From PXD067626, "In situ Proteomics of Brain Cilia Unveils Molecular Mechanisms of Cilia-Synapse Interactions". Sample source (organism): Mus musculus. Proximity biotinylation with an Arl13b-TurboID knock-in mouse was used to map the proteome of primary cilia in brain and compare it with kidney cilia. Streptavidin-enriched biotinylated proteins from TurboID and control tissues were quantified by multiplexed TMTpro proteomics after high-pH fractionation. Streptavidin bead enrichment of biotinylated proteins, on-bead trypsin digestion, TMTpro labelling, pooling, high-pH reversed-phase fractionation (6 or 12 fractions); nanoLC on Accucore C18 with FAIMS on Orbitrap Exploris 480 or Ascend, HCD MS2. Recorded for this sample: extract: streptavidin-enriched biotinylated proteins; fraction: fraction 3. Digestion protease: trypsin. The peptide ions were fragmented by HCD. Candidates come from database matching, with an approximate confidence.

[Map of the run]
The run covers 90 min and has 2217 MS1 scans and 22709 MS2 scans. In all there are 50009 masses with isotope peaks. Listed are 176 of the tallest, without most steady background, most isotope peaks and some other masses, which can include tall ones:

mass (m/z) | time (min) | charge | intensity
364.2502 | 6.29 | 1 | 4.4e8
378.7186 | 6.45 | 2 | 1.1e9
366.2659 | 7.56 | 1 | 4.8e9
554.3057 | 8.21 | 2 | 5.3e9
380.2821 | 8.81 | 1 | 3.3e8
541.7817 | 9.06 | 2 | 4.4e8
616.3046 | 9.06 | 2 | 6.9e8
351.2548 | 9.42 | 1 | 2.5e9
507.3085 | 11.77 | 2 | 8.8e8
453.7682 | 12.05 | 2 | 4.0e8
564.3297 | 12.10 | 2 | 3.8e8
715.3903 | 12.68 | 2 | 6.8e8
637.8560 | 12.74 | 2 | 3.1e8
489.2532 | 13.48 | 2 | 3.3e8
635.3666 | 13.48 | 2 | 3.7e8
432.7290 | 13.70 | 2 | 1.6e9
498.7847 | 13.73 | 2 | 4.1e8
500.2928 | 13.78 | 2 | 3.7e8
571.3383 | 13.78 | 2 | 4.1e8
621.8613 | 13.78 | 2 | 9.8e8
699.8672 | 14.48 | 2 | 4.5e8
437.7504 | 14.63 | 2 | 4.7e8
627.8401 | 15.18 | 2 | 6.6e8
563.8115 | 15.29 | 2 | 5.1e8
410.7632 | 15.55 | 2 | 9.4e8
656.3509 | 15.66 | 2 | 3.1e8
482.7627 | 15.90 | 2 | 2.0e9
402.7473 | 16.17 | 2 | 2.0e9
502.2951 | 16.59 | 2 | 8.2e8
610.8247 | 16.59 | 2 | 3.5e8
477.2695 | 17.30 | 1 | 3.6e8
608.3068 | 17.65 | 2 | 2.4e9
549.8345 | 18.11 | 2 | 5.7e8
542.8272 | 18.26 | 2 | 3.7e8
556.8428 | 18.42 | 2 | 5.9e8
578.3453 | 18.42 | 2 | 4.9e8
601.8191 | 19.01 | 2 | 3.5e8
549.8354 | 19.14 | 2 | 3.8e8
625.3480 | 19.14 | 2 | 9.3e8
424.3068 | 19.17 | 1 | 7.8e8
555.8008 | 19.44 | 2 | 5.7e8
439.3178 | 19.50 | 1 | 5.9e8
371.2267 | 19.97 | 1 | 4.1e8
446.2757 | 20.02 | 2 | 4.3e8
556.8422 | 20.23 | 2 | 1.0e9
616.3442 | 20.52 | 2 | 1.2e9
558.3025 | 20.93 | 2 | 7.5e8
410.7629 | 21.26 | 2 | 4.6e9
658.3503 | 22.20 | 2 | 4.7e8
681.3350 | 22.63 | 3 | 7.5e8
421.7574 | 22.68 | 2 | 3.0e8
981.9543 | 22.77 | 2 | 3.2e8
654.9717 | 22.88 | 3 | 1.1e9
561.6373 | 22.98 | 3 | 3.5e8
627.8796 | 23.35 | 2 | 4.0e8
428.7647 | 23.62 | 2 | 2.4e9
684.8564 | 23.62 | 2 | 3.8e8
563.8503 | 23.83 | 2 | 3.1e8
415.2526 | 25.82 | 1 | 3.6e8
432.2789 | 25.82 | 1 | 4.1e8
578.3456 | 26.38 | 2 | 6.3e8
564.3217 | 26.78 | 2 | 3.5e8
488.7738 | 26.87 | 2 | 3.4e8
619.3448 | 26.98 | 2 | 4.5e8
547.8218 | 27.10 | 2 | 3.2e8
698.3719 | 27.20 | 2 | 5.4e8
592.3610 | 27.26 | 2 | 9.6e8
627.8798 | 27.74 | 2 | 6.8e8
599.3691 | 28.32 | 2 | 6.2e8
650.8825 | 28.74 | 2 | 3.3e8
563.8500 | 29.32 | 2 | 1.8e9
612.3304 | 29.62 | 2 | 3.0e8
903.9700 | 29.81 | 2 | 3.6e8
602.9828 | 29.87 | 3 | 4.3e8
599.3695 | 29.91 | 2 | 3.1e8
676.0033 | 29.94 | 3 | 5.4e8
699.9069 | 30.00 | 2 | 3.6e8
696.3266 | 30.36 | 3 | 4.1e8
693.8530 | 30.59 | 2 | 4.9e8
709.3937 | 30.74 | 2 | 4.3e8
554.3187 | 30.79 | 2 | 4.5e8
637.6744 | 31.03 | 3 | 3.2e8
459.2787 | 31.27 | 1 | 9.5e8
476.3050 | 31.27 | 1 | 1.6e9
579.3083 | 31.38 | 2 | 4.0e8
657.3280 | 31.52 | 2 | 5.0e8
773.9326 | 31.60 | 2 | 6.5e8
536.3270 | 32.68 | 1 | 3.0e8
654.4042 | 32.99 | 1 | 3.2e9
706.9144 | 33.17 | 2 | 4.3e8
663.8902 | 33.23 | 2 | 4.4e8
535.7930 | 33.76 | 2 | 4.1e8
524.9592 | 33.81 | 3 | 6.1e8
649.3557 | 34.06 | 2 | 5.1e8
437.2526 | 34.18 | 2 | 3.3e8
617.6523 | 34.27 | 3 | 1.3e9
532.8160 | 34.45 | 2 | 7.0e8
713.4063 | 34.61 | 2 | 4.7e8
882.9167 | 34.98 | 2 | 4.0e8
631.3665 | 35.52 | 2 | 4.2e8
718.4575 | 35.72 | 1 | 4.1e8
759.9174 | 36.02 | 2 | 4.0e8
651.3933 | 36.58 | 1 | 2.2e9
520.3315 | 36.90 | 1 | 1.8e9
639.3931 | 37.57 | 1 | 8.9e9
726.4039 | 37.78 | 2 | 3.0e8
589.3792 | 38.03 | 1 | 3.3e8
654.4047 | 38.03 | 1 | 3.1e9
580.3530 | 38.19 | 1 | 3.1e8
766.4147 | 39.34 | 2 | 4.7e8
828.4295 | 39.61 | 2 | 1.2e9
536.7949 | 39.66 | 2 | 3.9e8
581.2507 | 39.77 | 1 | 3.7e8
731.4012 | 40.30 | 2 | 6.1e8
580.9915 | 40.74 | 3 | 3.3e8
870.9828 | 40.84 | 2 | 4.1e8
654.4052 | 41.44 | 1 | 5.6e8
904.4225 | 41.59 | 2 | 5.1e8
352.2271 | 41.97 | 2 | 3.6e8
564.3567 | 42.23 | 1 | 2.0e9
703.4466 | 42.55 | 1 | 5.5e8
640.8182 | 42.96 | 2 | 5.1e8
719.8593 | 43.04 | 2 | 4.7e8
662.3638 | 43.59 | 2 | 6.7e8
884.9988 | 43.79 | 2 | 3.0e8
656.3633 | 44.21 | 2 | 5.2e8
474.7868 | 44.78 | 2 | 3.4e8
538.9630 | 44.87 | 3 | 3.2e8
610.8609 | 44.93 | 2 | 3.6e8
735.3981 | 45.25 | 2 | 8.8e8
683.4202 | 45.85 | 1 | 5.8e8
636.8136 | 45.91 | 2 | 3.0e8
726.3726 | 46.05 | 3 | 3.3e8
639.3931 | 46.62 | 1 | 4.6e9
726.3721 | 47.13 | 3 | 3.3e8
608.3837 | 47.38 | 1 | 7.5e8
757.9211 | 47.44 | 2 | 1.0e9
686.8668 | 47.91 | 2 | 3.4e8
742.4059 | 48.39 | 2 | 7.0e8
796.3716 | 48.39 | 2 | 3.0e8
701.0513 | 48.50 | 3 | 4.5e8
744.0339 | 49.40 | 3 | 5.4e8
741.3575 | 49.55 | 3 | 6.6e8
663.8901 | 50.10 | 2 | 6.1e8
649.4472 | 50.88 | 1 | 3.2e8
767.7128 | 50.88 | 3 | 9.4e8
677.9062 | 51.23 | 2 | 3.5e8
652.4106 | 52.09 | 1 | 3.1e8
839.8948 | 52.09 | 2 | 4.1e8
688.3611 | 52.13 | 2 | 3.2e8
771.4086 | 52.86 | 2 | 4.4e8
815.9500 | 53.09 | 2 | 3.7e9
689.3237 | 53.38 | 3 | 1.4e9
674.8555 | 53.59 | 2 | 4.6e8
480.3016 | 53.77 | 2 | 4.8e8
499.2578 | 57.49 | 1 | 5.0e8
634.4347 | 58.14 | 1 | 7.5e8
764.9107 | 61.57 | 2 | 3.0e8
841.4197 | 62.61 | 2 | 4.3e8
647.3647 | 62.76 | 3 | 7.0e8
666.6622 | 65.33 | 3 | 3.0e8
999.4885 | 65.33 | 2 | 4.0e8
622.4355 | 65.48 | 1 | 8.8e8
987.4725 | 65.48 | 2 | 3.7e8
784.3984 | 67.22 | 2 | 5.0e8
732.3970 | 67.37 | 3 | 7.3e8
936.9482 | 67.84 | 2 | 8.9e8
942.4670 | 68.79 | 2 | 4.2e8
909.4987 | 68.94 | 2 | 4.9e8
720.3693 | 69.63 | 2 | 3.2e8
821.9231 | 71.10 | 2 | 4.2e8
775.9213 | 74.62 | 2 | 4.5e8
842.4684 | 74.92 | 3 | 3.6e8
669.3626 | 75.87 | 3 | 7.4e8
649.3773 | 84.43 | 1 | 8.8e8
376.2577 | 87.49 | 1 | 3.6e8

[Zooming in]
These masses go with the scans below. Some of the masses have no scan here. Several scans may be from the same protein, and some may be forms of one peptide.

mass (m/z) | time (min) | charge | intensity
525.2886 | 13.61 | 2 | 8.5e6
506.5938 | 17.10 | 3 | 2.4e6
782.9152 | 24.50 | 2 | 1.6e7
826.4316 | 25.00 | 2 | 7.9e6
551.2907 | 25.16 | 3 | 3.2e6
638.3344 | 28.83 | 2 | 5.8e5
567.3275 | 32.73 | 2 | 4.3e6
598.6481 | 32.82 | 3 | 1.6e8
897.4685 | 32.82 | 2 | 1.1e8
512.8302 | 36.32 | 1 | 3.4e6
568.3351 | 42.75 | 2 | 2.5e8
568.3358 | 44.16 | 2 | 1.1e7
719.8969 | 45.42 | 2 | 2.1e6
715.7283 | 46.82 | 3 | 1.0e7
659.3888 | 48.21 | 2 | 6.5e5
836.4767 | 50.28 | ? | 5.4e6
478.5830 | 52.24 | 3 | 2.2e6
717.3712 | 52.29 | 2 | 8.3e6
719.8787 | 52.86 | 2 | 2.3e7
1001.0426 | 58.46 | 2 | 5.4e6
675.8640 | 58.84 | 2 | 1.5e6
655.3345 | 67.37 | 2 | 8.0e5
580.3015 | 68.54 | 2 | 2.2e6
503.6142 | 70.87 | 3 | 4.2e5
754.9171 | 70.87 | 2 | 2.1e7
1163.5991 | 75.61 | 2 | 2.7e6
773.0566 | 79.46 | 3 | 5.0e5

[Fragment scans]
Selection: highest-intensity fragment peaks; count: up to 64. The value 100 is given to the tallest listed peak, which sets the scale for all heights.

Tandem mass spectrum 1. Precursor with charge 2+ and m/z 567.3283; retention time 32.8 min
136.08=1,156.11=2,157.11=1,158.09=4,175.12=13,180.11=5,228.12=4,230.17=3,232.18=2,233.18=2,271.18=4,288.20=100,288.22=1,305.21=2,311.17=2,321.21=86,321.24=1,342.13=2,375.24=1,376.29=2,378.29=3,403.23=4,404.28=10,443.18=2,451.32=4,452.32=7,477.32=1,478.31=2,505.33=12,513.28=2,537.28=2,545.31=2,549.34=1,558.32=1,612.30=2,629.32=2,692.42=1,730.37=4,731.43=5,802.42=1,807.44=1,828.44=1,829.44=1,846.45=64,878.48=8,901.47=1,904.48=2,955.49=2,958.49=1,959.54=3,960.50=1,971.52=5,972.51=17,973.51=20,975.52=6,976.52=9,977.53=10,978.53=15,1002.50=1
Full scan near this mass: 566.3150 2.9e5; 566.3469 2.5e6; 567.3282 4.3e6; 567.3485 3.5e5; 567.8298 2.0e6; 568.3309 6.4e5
Best hit: [TMTpro]-VTPEDLR (90%)
Protein: Interleukin-1 receptor accessory protein (Il1rap, Q61730)
What each peak is:
y1 175.12
y2 288.20
y3 403.23
y5 629.32
y6 730.37
b1 404.28
b2 505.33
b4 731.43
b5 846.45
b6 959.54
y1-H2O 157.11
y1-NH3 158.09
y2-NH3 271.18
y5-NH3 612.30
b5-H2O 828.44
a1 376.29
precursor-H2O²⁺ 558.32
internal-PED 342.13
internal-TPED 443.18
whole tag 305.21

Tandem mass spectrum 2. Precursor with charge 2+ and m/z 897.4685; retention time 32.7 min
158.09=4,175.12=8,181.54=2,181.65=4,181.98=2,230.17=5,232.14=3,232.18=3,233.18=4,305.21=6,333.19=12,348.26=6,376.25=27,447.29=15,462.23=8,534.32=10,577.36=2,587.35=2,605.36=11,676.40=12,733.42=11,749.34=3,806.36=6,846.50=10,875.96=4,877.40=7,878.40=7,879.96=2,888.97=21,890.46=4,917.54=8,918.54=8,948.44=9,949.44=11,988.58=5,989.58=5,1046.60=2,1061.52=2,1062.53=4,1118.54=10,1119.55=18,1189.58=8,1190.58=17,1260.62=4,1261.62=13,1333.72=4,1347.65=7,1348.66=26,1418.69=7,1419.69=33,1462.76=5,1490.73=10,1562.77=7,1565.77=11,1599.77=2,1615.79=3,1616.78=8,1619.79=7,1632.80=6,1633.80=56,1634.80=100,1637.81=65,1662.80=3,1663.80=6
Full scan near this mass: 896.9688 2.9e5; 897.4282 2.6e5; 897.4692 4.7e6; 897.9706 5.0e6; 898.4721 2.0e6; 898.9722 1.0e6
Best hit: [TMTpro]-AASAAGLAAGSAEETGR (99%)
Protein: LanC-like protein 2 (Lancl2, Q9JJK2)
What each peak is:
y1 175.12
y2 232.14
y3 333.19
y4 462.23
y7 749.34
y8 806.36
y9 877.40
y10 948.44
y11 1061.52
y12 1118.54
y13 1189.58
y14 1260.62
y15 1347.65
y16 1418.69
b1 376.25
b2 447.29
b3 534.32
b4 605.36
b5 676.40
b6 733.42
b7 846.50
b8 917.54
b9 988.58
y1-NH3 158.09
b4-H2O 587.35
a1 348.26
a4 577.36
whole tag 305.21
y9 M+1 878.40
b8 M+1 918.54
b9 M+1 989.58

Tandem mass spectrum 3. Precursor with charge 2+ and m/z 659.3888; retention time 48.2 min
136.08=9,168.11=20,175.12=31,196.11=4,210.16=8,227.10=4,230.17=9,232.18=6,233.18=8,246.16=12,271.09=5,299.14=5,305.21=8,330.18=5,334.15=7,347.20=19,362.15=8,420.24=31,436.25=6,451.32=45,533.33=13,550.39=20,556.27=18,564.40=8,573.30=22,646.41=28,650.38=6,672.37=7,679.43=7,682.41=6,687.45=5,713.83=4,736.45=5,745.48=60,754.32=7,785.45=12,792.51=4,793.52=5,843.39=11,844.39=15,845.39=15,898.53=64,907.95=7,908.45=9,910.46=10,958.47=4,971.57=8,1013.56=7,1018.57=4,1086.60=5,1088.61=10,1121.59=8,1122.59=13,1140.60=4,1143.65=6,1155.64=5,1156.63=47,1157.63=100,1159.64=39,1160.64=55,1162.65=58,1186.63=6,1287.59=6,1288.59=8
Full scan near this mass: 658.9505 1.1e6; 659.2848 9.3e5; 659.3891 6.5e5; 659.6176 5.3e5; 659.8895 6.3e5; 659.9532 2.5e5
Best hit: [TMTpro]-DILVPETAR (99%)
Protein: LanC-like protein 2 (Lancl2, Q9JJK2)
What each peak is:
y1 175.12
y2 246.16
y3 347.20
y5 573.30
y6 672.37
y7 785.45
y8 898.53
b1 420.24
b2 533.33
b3 646.41
b4 745.48
b6 971.57
b8 1143.65
y3-NH3 330.18
y5-NH3 556.27
precursor-H2O²⁺ 650.38
whole tag 305.21

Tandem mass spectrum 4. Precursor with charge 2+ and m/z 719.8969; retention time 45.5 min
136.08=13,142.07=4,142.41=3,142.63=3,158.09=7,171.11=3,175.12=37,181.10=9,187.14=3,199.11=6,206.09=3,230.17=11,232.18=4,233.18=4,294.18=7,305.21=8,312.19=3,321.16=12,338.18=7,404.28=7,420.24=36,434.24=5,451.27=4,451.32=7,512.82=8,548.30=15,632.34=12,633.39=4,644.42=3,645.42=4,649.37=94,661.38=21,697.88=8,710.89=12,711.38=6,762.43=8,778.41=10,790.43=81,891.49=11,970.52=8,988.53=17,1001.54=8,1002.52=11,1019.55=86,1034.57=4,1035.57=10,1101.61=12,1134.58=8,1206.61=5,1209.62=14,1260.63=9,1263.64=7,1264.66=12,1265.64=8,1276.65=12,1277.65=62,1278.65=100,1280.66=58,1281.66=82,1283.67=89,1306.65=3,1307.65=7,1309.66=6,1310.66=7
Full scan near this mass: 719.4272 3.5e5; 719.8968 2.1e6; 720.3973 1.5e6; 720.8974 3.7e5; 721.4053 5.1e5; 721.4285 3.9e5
Best hit: [TMTpro]-DQLEPTLYR (99%)
Protein: Single-pass membrane and coiled-coil domain-containing protein 3 (Smco3, Q8BQM7)
What each peak is:
y1 175.12
y2 338.18
y3 451.27
y5 649.37
y6 778.41
y7 891.49
y8 1019.55
b1 420.24
b2 548.30
b3 661.38
b4 790.43
b6 988.53
b7 1101.61
y1-NH3 158.09
y2-NH3 321.16
y3-NH3 434.24
y5-NH3 632.34
y8-H2O 1001.54
y8-NH3 1002.52
b6-H2O 970.52
a3 633.39
a4 762.43
precursor-H2O²⁺ 710.89
precursor-NH3²⁺ 711.38
internal-PT-CO 171.11
internal-PT-H2O 181.10
internal-PT 199.11
internal-PTL-H2O 294.18
internal-PTL 312.19
imm(Y) 136.08
whole tag 305.21

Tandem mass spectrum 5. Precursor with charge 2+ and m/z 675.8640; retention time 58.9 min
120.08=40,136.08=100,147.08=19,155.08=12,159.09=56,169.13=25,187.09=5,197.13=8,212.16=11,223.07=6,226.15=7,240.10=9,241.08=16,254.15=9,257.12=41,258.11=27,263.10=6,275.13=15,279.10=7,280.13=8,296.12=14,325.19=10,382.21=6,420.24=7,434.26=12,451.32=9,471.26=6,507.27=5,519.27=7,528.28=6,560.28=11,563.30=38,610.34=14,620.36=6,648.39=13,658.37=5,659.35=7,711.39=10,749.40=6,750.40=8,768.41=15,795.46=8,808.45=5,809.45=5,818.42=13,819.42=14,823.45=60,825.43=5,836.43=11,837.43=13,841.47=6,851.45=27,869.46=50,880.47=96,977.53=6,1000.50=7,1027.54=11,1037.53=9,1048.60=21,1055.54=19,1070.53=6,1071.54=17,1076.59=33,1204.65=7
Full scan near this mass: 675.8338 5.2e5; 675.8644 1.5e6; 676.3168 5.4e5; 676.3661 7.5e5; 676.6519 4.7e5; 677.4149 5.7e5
Best hit: [TMTpro]-EEIFGPVQQ (99%)
Protein: Aldehyde dehydrogenase 1A1 (Aldh1a1, P24549) (or a close relative)
What each peak is:
y1 147.08
y2 275.13
y4 471.26
y5 528.28
b1 434.26
b2 563.30
b4 823.45
b5 880.47
b6 977.53
b7 1076.59
b8 1204.65
y2-H2O 257.12
y2-NH3 258.11
b3-H2O 658.37
a3 648.39
a4 795.46
a7 1048.60
internal-GPV 254.15
internal-PVQ 325.19
internal-GPVQ 382.21
imm(F) 120.08

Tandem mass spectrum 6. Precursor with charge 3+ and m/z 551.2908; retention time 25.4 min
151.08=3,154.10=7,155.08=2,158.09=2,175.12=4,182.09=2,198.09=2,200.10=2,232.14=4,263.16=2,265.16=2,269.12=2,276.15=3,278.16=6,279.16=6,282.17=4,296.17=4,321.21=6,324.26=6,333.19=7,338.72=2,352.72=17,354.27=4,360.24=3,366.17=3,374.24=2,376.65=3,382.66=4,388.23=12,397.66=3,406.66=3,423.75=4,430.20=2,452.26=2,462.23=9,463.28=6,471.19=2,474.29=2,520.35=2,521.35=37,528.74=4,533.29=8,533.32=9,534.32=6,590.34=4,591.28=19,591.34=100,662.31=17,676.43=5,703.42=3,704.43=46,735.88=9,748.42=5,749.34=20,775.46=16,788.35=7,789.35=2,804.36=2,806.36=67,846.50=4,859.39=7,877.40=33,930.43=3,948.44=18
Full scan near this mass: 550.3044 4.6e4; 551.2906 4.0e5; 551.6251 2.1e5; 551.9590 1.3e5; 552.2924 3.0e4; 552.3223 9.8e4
Against scan 2, the neutral mass is about 142.07 Da lighter. Recurring here: that scan's y1, y2, y3, y4, y7, y8, y9 and y10. Shifted by that mass: scan 2's b4 to 463.28 (b2 here), b5 to 534.32 (b3 here), b6 to 591.34 (b4 here), b7 to 704.43 (b5 here), b8 to 775.46 (b6 here).
Best hit: [TMTpro]-SAAGLAAGSAEETGR (99%)
Protein: LanC-like protein 2 (Lancl2, Q9JJK2)
What each peak is:
y1 175.12
y2 232.14
y3 333.19
y4 462.23
y5 591.28
y6 662.31
y7 749.34
y8 806.36
y9 877.40
y10 948.44
b2 463.28
b3 534.32
b4 591.34
b5 704.43
b6 775.46
b7 846.50
y1-NH3 158.09
y7-H2O²⁺ 366.17
y8-H2O 788.35
y9-H2O 859.39
y9-H2O²⁺ 430.20
y10-H2O 930.43
a5 676.43
internal-AAG 200.10

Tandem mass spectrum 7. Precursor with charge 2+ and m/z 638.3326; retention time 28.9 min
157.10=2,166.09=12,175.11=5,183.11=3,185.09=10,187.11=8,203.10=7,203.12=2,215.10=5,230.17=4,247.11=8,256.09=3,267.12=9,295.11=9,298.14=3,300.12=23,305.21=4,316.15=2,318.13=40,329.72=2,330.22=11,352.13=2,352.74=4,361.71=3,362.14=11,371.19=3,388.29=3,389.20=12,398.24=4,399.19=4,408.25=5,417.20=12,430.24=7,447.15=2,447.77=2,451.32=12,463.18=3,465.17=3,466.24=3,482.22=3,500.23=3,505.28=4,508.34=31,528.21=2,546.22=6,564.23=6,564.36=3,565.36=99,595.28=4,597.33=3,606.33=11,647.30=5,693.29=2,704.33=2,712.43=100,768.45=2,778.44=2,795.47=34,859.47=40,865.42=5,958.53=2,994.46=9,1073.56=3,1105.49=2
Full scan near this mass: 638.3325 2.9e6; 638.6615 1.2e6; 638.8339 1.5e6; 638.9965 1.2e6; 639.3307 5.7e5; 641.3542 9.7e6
Best hit: TTDVM[Oxidation]FGGK[TMTpro] (99%)
Protein: S-adenosylhomocysteine hydrolase-like protein 1 (Ahcyl1, Q80SW1)
What each peak is:
y1 451.32
y2 508.34
y3 565.36
y4 712.43
y5 859.47
y5²⁺ 430.24
y6 958.53
y7 1073.56
b2 203.10
b3 318.13
b4 417.20
b5 564.23
y5-CH4SO 795.47
y5-CH4SO²⁺ 398.24
b2-H2O 185.09
b3-H2O 300.12
b4-H2O 399.19
b5-CH4SO 500.23
b5-H2O 546.22
b6-CH4SO 647.30
b6-H2O 693.29
b7-CH4SO 704.33
a2 175.11
a4 389.20
precursor-CH4SO²⁺ 606.33
internal-DV-CO 187.11
internal-DV 215.10
internal-VM[Oxidation] 247.11
internal-M[Oxidation]F-CO 267.12
internal-M[Oxidation]F 295.11
internal-TDV-H2O 298.14
internal-TDV 316.15
internal-M[Oxidation]FG 352.13
internal-DVM[Oxidation] 362.14
internal-TDVM[Oxidation] 463.18
whole tag 305.21

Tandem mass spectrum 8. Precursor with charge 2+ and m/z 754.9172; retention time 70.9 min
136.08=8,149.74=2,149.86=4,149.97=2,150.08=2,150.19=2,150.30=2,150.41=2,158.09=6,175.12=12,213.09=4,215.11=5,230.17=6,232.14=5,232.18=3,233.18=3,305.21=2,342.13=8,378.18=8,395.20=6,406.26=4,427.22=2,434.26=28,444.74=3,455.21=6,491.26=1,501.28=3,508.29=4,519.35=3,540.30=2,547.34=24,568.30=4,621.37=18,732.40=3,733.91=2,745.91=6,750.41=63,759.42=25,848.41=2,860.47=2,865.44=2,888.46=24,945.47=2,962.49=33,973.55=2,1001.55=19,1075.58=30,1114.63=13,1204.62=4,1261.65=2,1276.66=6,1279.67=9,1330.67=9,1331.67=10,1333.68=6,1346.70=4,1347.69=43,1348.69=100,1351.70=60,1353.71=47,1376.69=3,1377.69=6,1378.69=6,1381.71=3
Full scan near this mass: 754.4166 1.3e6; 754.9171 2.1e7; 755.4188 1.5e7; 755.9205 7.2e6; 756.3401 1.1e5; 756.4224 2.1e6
Best hit: [TMTpro]-ELPDELLYGR (99%)
Protein: LanC-like protein 2 (Lancl2, Q9JJK2)
What each peak is:
y1 175.12
y2 232.14
y3 395.20
y4 508.29
y5 621.37
y6 750.41
y7 865.44
y8 962.49
y9 1075.58
b1 434.26
b2 547.34
b4 759.42
b5 888.46
b6 1001.55
b7 1114.63
y1-NH3 158.09
y2-NH3 215.11
y3-NH3 378.18
y4-NH3 491.26
y6-H2O 732.40
y7-NH3 848.41
y8-NH3 945.47
a1 406.26
a2 519.35
a5 860.47
a6 973.55
precursor-H2O²⁺ 745.91
internal-PD 213.09
internal-PDE 342.13
internal-LPDE 455.21
internal-PDELL 568.30
imm(Y) 136.08
whole tag 305.21

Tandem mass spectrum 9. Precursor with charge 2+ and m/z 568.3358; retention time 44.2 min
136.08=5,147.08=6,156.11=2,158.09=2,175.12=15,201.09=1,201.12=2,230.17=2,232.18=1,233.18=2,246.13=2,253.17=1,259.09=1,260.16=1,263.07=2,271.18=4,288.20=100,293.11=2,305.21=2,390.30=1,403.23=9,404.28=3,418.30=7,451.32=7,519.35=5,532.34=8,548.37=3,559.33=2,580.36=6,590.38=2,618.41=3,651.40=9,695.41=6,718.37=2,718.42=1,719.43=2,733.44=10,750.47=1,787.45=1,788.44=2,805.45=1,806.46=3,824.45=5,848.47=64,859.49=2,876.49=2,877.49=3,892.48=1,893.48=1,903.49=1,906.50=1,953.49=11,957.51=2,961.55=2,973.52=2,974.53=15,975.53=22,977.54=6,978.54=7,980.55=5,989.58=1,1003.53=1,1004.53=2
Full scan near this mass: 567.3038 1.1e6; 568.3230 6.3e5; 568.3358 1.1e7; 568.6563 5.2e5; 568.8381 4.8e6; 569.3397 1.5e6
Best hit: [TMTpro]-LTVDDIR (95%)
Protein: Glucose-6-phosphate 1-dehydrogenase X (G6pdx, Q00612)
What each peak is:
y1 175.12
y2 288.20
y3 403.23
y6 718.37
b1 418.30
b2 519.35
b3 618.41
b4 733.44
b5 848.47
b6 961.55
y1-NH3 158.09
y2-NH3 271.18
a1 390.30
precursor-H2O²⁺ 559.33
internal-TV 201.12
whole tag 305.21

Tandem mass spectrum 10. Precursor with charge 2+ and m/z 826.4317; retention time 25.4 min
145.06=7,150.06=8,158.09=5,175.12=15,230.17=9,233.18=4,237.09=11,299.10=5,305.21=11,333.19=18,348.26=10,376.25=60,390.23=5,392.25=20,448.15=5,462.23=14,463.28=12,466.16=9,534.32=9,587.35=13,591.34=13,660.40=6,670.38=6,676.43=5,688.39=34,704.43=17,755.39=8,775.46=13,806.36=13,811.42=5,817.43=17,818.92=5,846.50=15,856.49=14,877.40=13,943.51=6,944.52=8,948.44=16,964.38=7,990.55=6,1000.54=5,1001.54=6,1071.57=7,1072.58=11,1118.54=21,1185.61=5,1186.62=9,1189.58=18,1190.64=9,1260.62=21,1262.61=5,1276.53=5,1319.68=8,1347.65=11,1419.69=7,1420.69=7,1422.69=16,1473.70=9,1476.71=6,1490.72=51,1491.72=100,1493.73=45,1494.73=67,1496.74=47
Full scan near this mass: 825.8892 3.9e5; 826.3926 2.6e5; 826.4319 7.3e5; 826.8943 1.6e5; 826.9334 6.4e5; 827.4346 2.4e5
Same neutral mass as scan 6, in a different charge state and at about the same time. Recurring here: scan 6's b6, b7, y1, y3, y4, y8, y9 and y10.
Best hit: [TMTpro]-SAAGLAAGSAEETGR (99%)
Protein: LanC-like protein 2 (Lancl2, Q9JJK2)
What each peak is:
y1 175.12
y3 333.19
y4 462.23
y8 806.36
y9 877.40
y10 948.44
y12 1118.54
y13 1189.58
y14 1260.62
b1 392.25
b2 463.28
b3 534.32
b4 591.34
b5 704.43
b6 775.46
b7 846.50
b9 990.55
b11 1190.64
b12 1319.68
y1-NH3 158.09
a5 676.43
precursor-H2O²⁺ 817.43
whole tag 305.21

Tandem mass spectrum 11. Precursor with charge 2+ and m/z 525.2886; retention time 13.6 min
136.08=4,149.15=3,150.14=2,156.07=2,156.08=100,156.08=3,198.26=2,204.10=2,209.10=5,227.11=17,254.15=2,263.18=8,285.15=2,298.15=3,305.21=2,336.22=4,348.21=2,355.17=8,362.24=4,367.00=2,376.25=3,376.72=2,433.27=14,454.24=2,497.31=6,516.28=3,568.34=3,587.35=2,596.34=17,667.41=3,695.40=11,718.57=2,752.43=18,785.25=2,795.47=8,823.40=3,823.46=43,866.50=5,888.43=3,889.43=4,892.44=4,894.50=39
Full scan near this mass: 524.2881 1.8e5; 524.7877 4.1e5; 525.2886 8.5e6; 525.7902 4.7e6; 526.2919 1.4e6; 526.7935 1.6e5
Best hit: [TMTpro]-QYVGAAH (99%)
Protein: LanC-like protein 2 (Lancl2, Q9JJK2)
What each peak is:
y1 156.08
y2 227.11
y3 298.15
y4 355.17
y5 454.24
b1 433.27
b2 596.34
b3 695.40
b4 752.43
b5 823.46
b6 894.50
y2-H2O 209.10
a2 568.34
a3 667.41
a5 795.47
a6 866.50
precursor-H2O²⁺ 516.28
imm(Y) 136.08
whole tag 305.21

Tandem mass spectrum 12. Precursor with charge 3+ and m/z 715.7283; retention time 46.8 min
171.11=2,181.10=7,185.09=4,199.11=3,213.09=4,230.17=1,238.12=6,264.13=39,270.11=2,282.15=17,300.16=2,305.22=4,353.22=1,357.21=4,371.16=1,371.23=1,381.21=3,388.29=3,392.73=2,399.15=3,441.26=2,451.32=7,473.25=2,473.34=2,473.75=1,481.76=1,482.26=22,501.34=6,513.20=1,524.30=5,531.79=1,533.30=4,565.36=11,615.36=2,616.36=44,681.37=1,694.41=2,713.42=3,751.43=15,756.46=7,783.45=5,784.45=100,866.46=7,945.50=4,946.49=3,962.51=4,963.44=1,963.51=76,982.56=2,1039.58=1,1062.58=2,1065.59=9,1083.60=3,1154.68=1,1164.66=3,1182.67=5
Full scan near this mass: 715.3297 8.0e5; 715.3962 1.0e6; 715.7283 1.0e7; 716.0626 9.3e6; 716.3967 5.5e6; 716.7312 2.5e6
Best hit: [TMTpro]-PVDPAPTTVPDGENK[TMTpro] (99%)
Protein: Thioredoxin-related transmembrane protein 2 (Tmx2, Q9D710)
What each peak is:
y1 451.32
y2 565.36
y3 694.41
y4 751.43
y5 866.46
y6 963.51
y6²⁺ 482.26
y7 1062.58
y7²⁺ 531.79
y10²⁺ 681.37
b2 501.34
b3 616.36
b4 713.42
b5 784.45
b7 982.56
b8 1083.60
b9 1182.67
y6-H2O 945.50
y6-NH3 946.49
y6-H2O²⁺ 473.25
y6-NH3²⁺ 473.75
b8-H2O 1065.59
b9-H2O 1164.66
a2 473.34
a5 756.46
a9 1154.68
internal-PT-CO 171.11
internal-PT-H2O 181.10
internal-DP-CO 185.09
internal-PT 199.11
internal-DP 213.09
internal-PDG 270.11
internal-PTT-H2O 282.15
internal-PTT 300.16
internal-PDGE 399.15
internal-PDGEN 513.20
whole tag 305.22

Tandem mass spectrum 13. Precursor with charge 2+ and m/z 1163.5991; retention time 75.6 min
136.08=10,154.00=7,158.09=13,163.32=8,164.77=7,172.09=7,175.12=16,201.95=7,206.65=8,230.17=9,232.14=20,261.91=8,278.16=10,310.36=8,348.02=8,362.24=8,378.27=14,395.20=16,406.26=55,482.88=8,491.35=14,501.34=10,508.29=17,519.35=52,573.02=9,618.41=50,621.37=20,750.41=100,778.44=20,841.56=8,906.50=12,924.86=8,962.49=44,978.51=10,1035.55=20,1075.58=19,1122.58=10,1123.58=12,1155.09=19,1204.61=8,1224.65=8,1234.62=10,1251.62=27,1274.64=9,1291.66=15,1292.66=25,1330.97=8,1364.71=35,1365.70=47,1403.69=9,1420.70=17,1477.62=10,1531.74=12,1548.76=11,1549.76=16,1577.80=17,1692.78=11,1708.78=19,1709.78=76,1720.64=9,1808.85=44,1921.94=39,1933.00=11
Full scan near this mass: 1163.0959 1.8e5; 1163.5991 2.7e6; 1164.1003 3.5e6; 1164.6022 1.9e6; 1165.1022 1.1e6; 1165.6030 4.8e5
Against scan 8, the neutral mass is about 817.36 Da heavier. The peaks in common include scan 8's y1, y2, y3, y4, y5, y6, y8 and y9. Moved by the same mass: that scan's b1 to 1251.62 (b8 here), b2 to 1364.71 (b9 here).
Best hit: [TMTpro]-TIVC[Carbamidomethyl]QESELPDELLYGR (99%)
Protein: LanC-like protein 2 (Lancl2, Q9JJK2)
What each peak is:
y1 175.12
y2 232.14
y3 395.20
y4 508.29
y5 621.37
y6 750.41
y8 962.49
y9 1075.58
y10 1204.61
y11 1291.66
y12 1420.70
y13 1548.76
y14 1708.78
b1 406.26
b2 519.35
b3 618.41
b4 778.44
b5 906.50
b6 1035.55
b7 1122.58
b8 1251.62
b9 1364.71
y1-NH3 158.09
y13-NH3 1531.74
b2-H2O 501.34
a1 378.27
a2 491.35
precursor-NH3²⁺ 1155.09
imm(Y) 136.08
b7 M+1 1123.58
b9 M+1 1365.70
y13 M+1 1549.76

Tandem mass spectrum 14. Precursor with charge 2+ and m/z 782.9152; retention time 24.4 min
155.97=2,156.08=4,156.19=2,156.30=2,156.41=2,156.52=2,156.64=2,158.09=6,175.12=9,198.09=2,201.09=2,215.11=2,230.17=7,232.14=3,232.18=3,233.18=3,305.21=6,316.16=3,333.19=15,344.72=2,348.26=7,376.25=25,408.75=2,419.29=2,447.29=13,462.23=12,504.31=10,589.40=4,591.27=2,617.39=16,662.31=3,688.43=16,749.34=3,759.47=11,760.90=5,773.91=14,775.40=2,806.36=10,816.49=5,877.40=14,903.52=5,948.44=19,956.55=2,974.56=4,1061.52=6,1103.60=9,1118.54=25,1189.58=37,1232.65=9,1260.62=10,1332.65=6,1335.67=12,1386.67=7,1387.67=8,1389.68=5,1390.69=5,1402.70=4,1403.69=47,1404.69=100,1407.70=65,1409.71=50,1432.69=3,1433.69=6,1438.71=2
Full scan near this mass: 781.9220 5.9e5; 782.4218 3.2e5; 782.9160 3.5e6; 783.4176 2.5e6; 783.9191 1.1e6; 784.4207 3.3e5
Against scan 10, this peptide measures about 87.03 Da lighter. The peaks in common include scan 10's y1, y3, y4, y8, y9, y10, y12 and y13. Shifted by that mass: that scan's b2 to 376.25 (b1 here), b3 to 447.29 (b2 here), b4 to 504.31 (b3 here), b5 to 617.39 (b4 here), b6 to 688.43 (b5 here).
Best hit: [TMTpro]-AAGLAAGSAEETGR (99%)
Protein: LanC-like protein 2 (Lancl2, Q9JJK2)
What each peak is:
y1 175.12
y2 232.14
y3 333.19
y4 462.23
y5 591.27
y6 662.31
y7 749.34
y8 806.36
y9 877.40
y10 948.44
y11 1061.52
y12 1118.54
y13 1189.58
b1 376.25
b2 447.29
b3 504.31
b4 617.39
b5 688.43
b6 759.47
b7 816.49
b8 903.52
b9 974.56
b10 1103.60
b11 1232.65
y1-NH3 158.09
y2-NH3 215.11
y3-NH3 316.16
b9-H2O 956.55
a1 348.26
a2 419.29
a4 589.40
precursor-H2O²⁺ 773.91
internal-AE 201.09
whole tag 305.21

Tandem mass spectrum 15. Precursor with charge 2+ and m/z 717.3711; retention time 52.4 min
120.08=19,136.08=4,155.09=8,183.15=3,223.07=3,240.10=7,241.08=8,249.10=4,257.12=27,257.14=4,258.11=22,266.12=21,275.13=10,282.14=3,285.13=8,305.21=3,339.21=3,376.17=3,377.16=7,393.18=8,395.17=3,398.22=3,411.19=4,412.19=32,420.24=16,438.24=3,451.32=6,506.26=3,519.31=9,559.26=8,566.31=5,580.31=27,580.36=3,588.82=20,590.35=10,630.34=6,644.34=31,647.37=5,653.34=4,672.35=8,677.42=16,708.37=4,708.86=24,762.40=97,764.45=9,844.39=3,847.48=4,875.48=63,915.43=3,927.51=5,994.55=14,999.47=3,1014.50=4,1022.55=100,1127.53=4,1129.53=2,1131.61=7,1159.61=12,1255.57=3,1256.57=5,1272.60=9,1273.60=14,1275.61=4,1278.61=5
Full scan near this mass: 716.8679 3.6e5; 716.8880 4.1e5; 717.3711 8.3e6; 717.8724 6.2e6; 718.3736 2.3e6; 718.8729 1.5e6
Best hit: [TMTpro]-DVAGDIFHQQ (99%)
Protein: Glucose-6-phosphate 1-dehydrogenase X (G6pdx, Q00612)
What each peak is:
y2 275.13
y3 412.19
y4 559.26
y5 672.35
y7 844.39
y8 915.43
y9 1014.50
b1 420.24
b2 519.31
b3 590.35
b4 647.37
b5 762.40
b6 875.48
b7 1022.55
b8 1159.61
b8²⁺ 580.31
b9²⁺ 644.34
y2-H2O 257.12
y2-NH3 258.11
y3-NH3 395.17
a6 847.48
a7 994.55
a8 1131.61
precursor-H2O²⁺ 708.37
precursor-NH3²⁺ 708.86
internal-FH-CO 257.14
internal-HQ 266.12
internal-FH 285.13
internal-IFH 398.22
imm(F) 120.08
whole tag 305.21

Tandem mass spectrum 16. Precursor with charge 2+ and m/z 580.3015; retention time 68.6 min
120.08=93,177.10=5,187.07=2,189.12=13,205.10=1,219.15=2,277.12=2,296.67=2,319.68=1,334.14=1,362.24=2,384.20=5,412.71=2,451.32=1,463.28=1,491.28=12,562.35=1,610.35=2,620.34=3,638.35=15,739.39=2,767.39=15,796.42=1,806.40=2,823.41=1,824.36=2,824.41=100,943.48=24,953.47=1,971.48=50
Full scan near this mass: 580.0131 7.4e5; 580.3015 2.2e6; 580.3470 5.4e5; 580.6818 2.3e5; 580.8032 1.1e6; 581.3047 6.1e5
Best hit: [TMTpro]-GEFEGFVA (99%)
Protein: Dipeptidyl peptidase 3 (Dpp3, Q99KK7)
What each peak is:
y2 189.12
b1 362.24
b2 491.28
b3 638.35
b4 767.39
b5 824.41
b6 971.48
b3-H2O 620.34
b5-H2O 806.40
b6-H2O 953.47
a2 463.28
a3 610.35
a4 739.39
a5 796.42
a6 943.48
internal-GF-CO 177.10
internal-EG 187.07
internal-GF 205.10
internal-EF 277.12
internal-FEG 334.14
imm(F) 120.08

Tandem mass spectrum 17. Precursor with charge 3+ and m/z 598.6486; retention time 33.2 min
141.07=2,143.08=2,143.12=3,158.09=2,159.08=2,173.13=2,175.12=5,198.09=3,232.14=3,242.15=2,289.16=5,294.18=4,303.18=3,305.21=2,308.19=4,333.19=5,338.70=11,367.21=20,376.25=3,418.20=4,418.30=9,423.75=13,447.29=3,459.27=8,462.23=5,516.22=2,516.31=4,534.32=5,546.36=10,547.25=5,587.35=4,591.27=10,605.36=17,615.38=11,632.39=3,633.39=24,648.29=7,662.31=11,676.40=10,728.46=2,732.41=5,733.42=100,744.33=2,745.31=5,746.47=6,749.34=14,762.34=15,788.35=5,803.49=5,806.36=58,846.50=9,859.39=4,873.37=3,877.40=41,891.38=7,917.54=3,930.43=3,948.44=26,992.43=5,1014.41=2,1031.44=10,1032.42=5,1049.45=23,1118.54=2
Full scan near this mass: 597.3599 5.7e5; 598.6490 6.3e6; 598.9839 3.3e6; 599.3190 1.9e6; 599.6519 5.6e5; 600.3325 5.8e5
Same neutral mass as scan 2, at another charge and at about the same time. The peaks in common include that scan's y2, y3, y4, y7, y8, y9, y10 and y12.
Best hit: [TMTpro]-AASAAGLAAGSAEETGR (99%)
Protein: LanC-like protein 2 (Lancl2, Q9JJK2)
What each peak is:
y1 175.12
y2 232.14
y3 333.19
y4 462.23
y5 591.27
y6 662.31
y7 749.34
y8 806.36
y9 877.40
y10 948.44
y12 1118.54
b1 376.25
b2 447.29
b3 534.32
b4 605.36
b5 676.40
b6 733.42
b7 846.50
b8 917.54
y1-NH3 158.09
y8-H2O 788.35
y9-H2O 859.39
y10-H2O 930.43
b3-H2O 516.31
b4-H2O 587.35
internal-AS-H2O 141.07
internal-AA 143.08
internal-AS 159.08
internal-AGL 242.15
whole tag 305.21

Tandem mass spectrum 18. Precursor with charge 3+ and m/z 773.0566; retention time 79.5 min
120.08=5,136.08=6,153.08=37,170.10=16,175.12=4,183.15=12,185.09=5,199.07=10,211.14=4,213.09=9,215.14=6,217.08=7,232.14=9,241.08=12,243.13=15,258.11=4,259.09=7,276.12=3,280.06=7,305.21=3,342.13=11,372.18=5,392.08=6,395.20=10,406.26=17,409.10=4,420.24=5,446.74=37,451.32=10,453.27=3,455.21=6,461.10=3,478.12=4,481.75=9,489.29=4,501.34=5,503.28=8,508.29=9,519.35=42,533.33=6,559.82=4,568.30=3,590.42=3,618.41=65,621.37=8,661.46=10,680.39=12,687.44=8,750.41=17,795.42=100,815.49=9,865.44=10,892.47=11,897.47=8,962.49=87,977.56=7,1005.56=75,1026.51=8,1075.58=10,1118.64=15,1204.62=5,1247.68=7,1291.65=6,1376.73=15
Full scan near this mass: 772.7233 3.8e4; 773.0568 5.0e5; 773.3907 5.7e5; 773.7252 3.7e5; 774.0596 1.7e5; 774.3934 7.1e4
Against scan 13, this peptide measures about 9.04 Da lighter. The peaks in common include that scan's y3, y4, y5, y6, y8, y9, y10 and y11. Shifted by that mass: scan 13's b5 to 897.47, b6 to 1026.51.
Best hit: [TMTpro]-TIVC[Trioxidation]QESELPDELLYGR (90%)
Protein: LanC-like protein 2 (Lancl2, Q9JJK2)
What each peak is:
y1 175.12
y2 232.14
y3 395.20
y4 508.29
y5 621.37
y6 750.41
y7 865.44
y8 962.49
y8²⁺ 481.75
y9 1075.58
y10 1204.62
y11 1291.65
b1 406.26
b2 519.35
b3 618.41
b5 897.47
b6 1026.51
b2-H2O 501.34
a3 590.42
internal-PDE 342.13
internal-C[Trioxidation]QE 409.10
internal-ELPD 455.21
internal-PDELL 568.30
imm(Y) 136.08
whole tag 305.21

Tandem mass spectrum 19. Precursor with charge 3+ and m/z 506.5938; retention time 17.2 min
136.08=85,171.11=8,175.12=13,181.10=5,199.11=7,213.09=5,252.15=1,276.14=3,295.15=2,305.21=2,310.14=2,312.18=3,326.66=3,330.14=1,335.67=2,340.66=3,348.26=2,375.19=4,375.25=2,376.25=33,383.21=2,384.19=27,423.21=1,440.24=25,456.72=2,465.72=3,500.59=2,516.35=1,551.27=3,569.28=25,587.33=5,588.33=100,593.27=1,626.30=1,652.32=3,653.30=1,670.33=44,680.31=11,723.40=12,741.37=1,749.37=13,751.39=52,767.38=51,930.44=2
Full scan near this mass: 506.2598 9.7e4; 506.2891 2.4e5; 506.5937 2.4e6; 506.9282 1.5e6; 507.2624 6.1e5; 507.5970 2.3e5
Best hit: [TMTpro]-APDYPTEGAHR (99%)
Protein: NIF3-like protein 1 (Nif3l1, Q9EQ80)
What each peak is:
y1 175.12
y2 312.18
y3 383.21
y4 440.24
y5 569.28
y6 670.33
y6²⁺ 335.67
y7 767.38
y7²⁺ 384.19
y8 930.44
y8²⁺ 465.72
b1 376.25
b3 588.33
b4 751.39
y2-NH3 295.15
y4-NH3 423.21
y5-H2O 551.27
y5-H2O²⁺ 276.14
y6-H2O 652.32
y6-NH3 653.30
y6-H2O²⁺ 326.66
y7-H2O 749.37
y7-H2O²⁺ 375.19
y8-H2O²⁺ 456.72
a1 348.26
a4 723.40
precursor-H2O³⁺ 500.59
internal-PT-CO 171.11
internal-PT-H2O 181.10
internal-PT 199.11
internal-PD 213.09
internal-PTEGAH 593.27
imm(Y) 136.08
whole tag 305.21

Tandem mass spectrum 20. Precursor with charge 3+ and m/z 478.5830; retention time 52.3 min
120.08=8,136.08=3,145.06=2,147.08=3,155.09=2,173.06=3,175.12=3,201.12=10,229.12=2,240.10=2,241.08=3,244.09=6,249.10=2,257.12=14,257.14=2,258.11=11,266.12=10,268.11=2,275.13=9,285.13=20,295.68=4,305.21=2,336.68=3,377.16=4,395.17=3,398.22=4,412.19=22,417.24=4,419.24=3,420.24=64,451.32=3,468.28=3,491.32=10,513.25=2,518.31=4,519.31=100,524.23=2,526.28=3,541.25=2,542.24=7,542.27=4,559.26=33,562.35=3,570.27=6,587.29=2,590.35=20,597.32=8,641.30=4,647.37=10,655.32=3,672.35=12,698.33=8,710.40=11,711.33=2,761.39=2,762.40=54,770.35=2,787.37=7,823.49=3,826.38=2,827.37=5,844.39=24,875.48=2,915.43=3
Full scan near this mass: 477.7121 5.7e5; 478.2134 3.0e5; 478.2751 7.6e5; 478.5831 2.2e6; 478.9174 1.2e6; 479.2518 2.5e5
Same neutral mass as scan 15, in a different charge state and at about the same time. Recurring here: that scan's b5, b6, y2, y3, y4, y5, y7 and y8.
Best hit: [TMTpro]-DVAGDIFHQQ (99%)
Protein: Glucose-6-phosphate 1-dehydrogenase X (G6pdx, Q00612)
What each peak is:
y1 147.08
y2 275.13
y3 412.19
y4 559.26
y5 672.35
y5²⁺ 336.68
y6 787.37
y7 844.39
y8 915.43
b1 420.24
b2 519.31
b3 590.35
b4 647.37
b5 762.40
b6 875.48
y2-H2O 257.12
y2-NH3 258.11
y3-NH3 395.17
y4-H2O 541.25
y4-NH3 542.24
y5-NH3 655.32
y6-NH3 770.35
y7-H2O 826.38
y7-NH3 827.37
a2 491.32
a3 562.35
internal-GD-CO 145.06
internal-GD 173.06
internal-DI-CO 201.12
internal-DI 229.12
internal-AGD 244.09
internal-FH-CO 257.14
internal-HQ 266.12
internal-FH 285.13
internal-IFH 398.22
internal-DIFH 513.25
internal-IFHQ 526.28
imm(F) 120.08
whole tag 305.21

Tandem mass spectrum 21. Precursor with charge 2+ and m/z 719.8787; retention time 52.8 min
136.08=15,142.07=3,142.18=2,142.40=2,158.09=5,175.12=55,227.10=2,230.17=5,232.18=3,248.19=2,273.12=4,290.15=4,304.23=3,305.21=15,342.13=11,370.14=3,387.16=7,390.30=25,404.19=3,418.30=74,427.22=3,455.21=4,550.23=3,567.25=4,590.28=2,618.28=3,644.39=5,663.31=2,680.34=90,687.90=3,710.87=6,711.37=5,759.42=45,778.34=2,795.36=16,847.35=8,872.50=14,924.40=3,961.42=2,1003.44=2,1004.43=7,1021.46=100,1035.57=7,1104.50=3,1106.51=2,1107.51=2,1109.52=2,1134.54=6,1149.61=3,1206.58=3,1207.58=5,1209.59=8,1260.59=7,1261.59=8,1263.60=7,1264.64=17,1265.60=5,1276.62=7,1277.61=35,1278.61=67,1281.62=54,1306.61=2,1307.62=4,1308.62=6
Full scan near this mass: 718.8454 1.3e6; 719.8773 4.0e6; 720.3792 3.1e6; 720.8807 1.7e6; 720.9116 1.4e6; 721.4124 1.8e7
Best hit: [TMTpro]-LPEDLYNDR (99%)
Protein: Cytochrome b-c1 complex subunit 7 (Uqcrb, Q9D855)
What each peak is:
y1 175.12
y2 290.15
y3 404.19
y4 567.25
y5 680.34
y6 795.36
y7 924.40
y8 1021.46
b1 418.30
b3 644.39
b4 759.42
b5 872.50
b6 1035.57
b7 1149.61
b8 1264.64
y1-NH3 158.09
y2-NH3 273.12
y3-NH3 387.16
y4-NH3 550.23
y5-NH3 663.31
y6-NH3 778.34
y8-H2O 1003.44
y8-NH3 1004.43
a1 390.30
precursor-H2O²⁺ 710.87
precursor-NH3²⁺ 711.37
internal-PE 227.10
internal-PED 342.13
internal-PEDL 455.21
internal-PEDLY 618.28
imm(Y) 136.08
whole tag 305.21

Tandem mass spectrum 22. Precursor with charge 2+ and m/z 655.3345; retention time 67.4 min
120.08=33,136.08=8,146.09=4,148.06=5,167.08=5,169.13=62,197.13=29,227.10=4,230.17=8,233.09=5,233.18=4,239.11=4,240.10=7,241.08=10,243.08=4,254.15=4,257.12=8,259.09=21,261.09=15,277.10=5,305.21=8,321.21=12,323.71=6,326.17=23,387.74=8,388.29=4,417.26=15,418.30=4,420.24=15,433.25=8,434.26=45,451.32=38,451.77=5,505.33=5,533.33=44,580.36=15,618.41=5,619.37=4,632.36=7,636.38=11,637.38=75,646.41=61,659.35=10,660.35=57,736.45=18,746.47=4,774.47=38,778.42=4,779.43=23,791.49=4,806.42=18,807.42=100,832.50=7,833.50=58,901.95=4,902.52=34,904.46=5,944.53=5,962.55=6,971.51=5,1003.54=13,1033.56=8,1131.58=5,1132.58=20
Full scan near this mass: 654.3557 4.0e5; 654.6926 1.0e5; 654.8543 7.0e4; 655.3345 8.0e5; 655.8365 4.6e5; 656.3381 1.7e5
Best hit: [TMTpro]-DLLQQMEE (99%)
Protein: LanC-like protein 2 (Lancl2, Q9JJK2)
What each peak is:
y1 148.06
y2 277.10
b1 420.24
b2 533.33
b3 646.41
b4 774.47
b5 902.52
b6 1033.56
y2-H2O 259.09
a2 505.33
a3 618.41
a4 746.47
whole tag 305.21

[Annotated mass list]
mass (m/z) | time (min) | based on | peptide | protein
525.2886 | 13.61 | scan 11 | [TMTpro]-QYVGAAH | Lancl2
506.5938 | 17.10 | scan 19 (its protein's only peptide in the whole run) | [TMTpro]-APDYPTEGAHR | Nif3l1 (rests on one peptide)
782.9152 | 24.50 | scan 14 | [TMTpro]-AAGLAAGSAEETGR | Lancl2
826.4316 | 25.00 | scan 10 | [TMTpro]-SAAGLAAGSAEETGR | Lancl2
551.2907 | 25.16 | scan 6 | [TMTpro]-SAAGLAAGSAEETGR | Lancl2
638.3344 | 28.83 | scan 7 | TTDVM[Oxidation]FGGK[TMTpro] | Ahcyl1
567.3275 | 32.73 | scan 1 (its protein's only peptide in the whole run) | [TMTpro]-VTPEDLR | Il1rap (rests on one peptide)
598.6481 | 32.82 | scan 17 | [TMTpro]-AASAAGLAAGSAEETGR | Lancl2
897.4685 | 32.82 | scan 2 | [TMTpro]-AASAAGLAAGSAEETGR | Lancl2
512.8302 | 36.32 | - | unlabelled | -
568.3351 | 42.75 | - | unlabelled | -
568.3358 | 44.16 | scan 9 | [TMTpro]-LTVDDIR | G6pdx
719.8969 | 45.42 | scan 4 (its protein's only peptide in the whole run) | [TMTpro]-DQLEPTLYR | Smco3 (rests on one peptide)
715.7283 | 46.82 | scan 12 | [TMTpro]-PVDPAPTTVPDGENK[TMTpro] | Tmx2
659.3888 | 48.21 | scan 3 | [TMTpro]-DILVPETAR | Lancl2
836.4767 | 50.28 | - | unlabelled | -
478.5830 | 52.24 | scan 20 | [TMTpro]-DVAGDIFHQQ | G6pdx
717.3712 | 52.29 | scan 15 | [TMTpro]-DVAGDIFHQQ | G6pdx
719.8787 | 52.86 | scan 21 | [TMTpro]-LPEDLYNDR | Uqcrb
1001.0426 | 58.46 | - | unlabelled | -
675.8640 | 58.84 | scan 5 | [TMTpro]-EEIFGPVQQ | Aldh1a1 (or a close relative)
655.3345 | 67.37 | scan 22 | [TMTpro]-DLLQQMEE | Lancl2
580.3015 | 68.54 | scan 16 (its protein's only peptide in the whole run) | [TMTpro]-GEFEGFVA | Dpp3 (rests on one peptide)
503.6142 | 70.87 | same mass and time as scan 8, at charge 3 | [TMTpro]-ELPDELLYGR | Lancl2
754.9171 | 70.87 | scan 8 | [TMTpro]-ELPDELLYGR | Lancl2
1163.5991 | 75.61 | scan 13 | [TMTpro]-TIVC[Carbamidomethyl]QESELPDELLYGR | Lancl2
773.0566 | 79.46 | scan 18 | [TMTpro]-TIVC[Trioxidation]QESELPDELLYGR | Lancl2

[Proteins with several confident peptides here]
- Scans 2, 3, 6, 8, 10, 11, 13, 14, 17, 18 and 22: 8 peptides of LanC-like protein 2 (Lancl2, Q9JJK2). These scans cover residues 33-49, 83-90, 184-200, 258-264 and 430-438 of its 450 residues.
- Scans 9, 15 and 20: 2 peptides of Glucose-6-phosphate 1-dehydrogenase X (G6pdx, Q00612). These scans cover residues 75-81 and 375-384 of its 515 residues.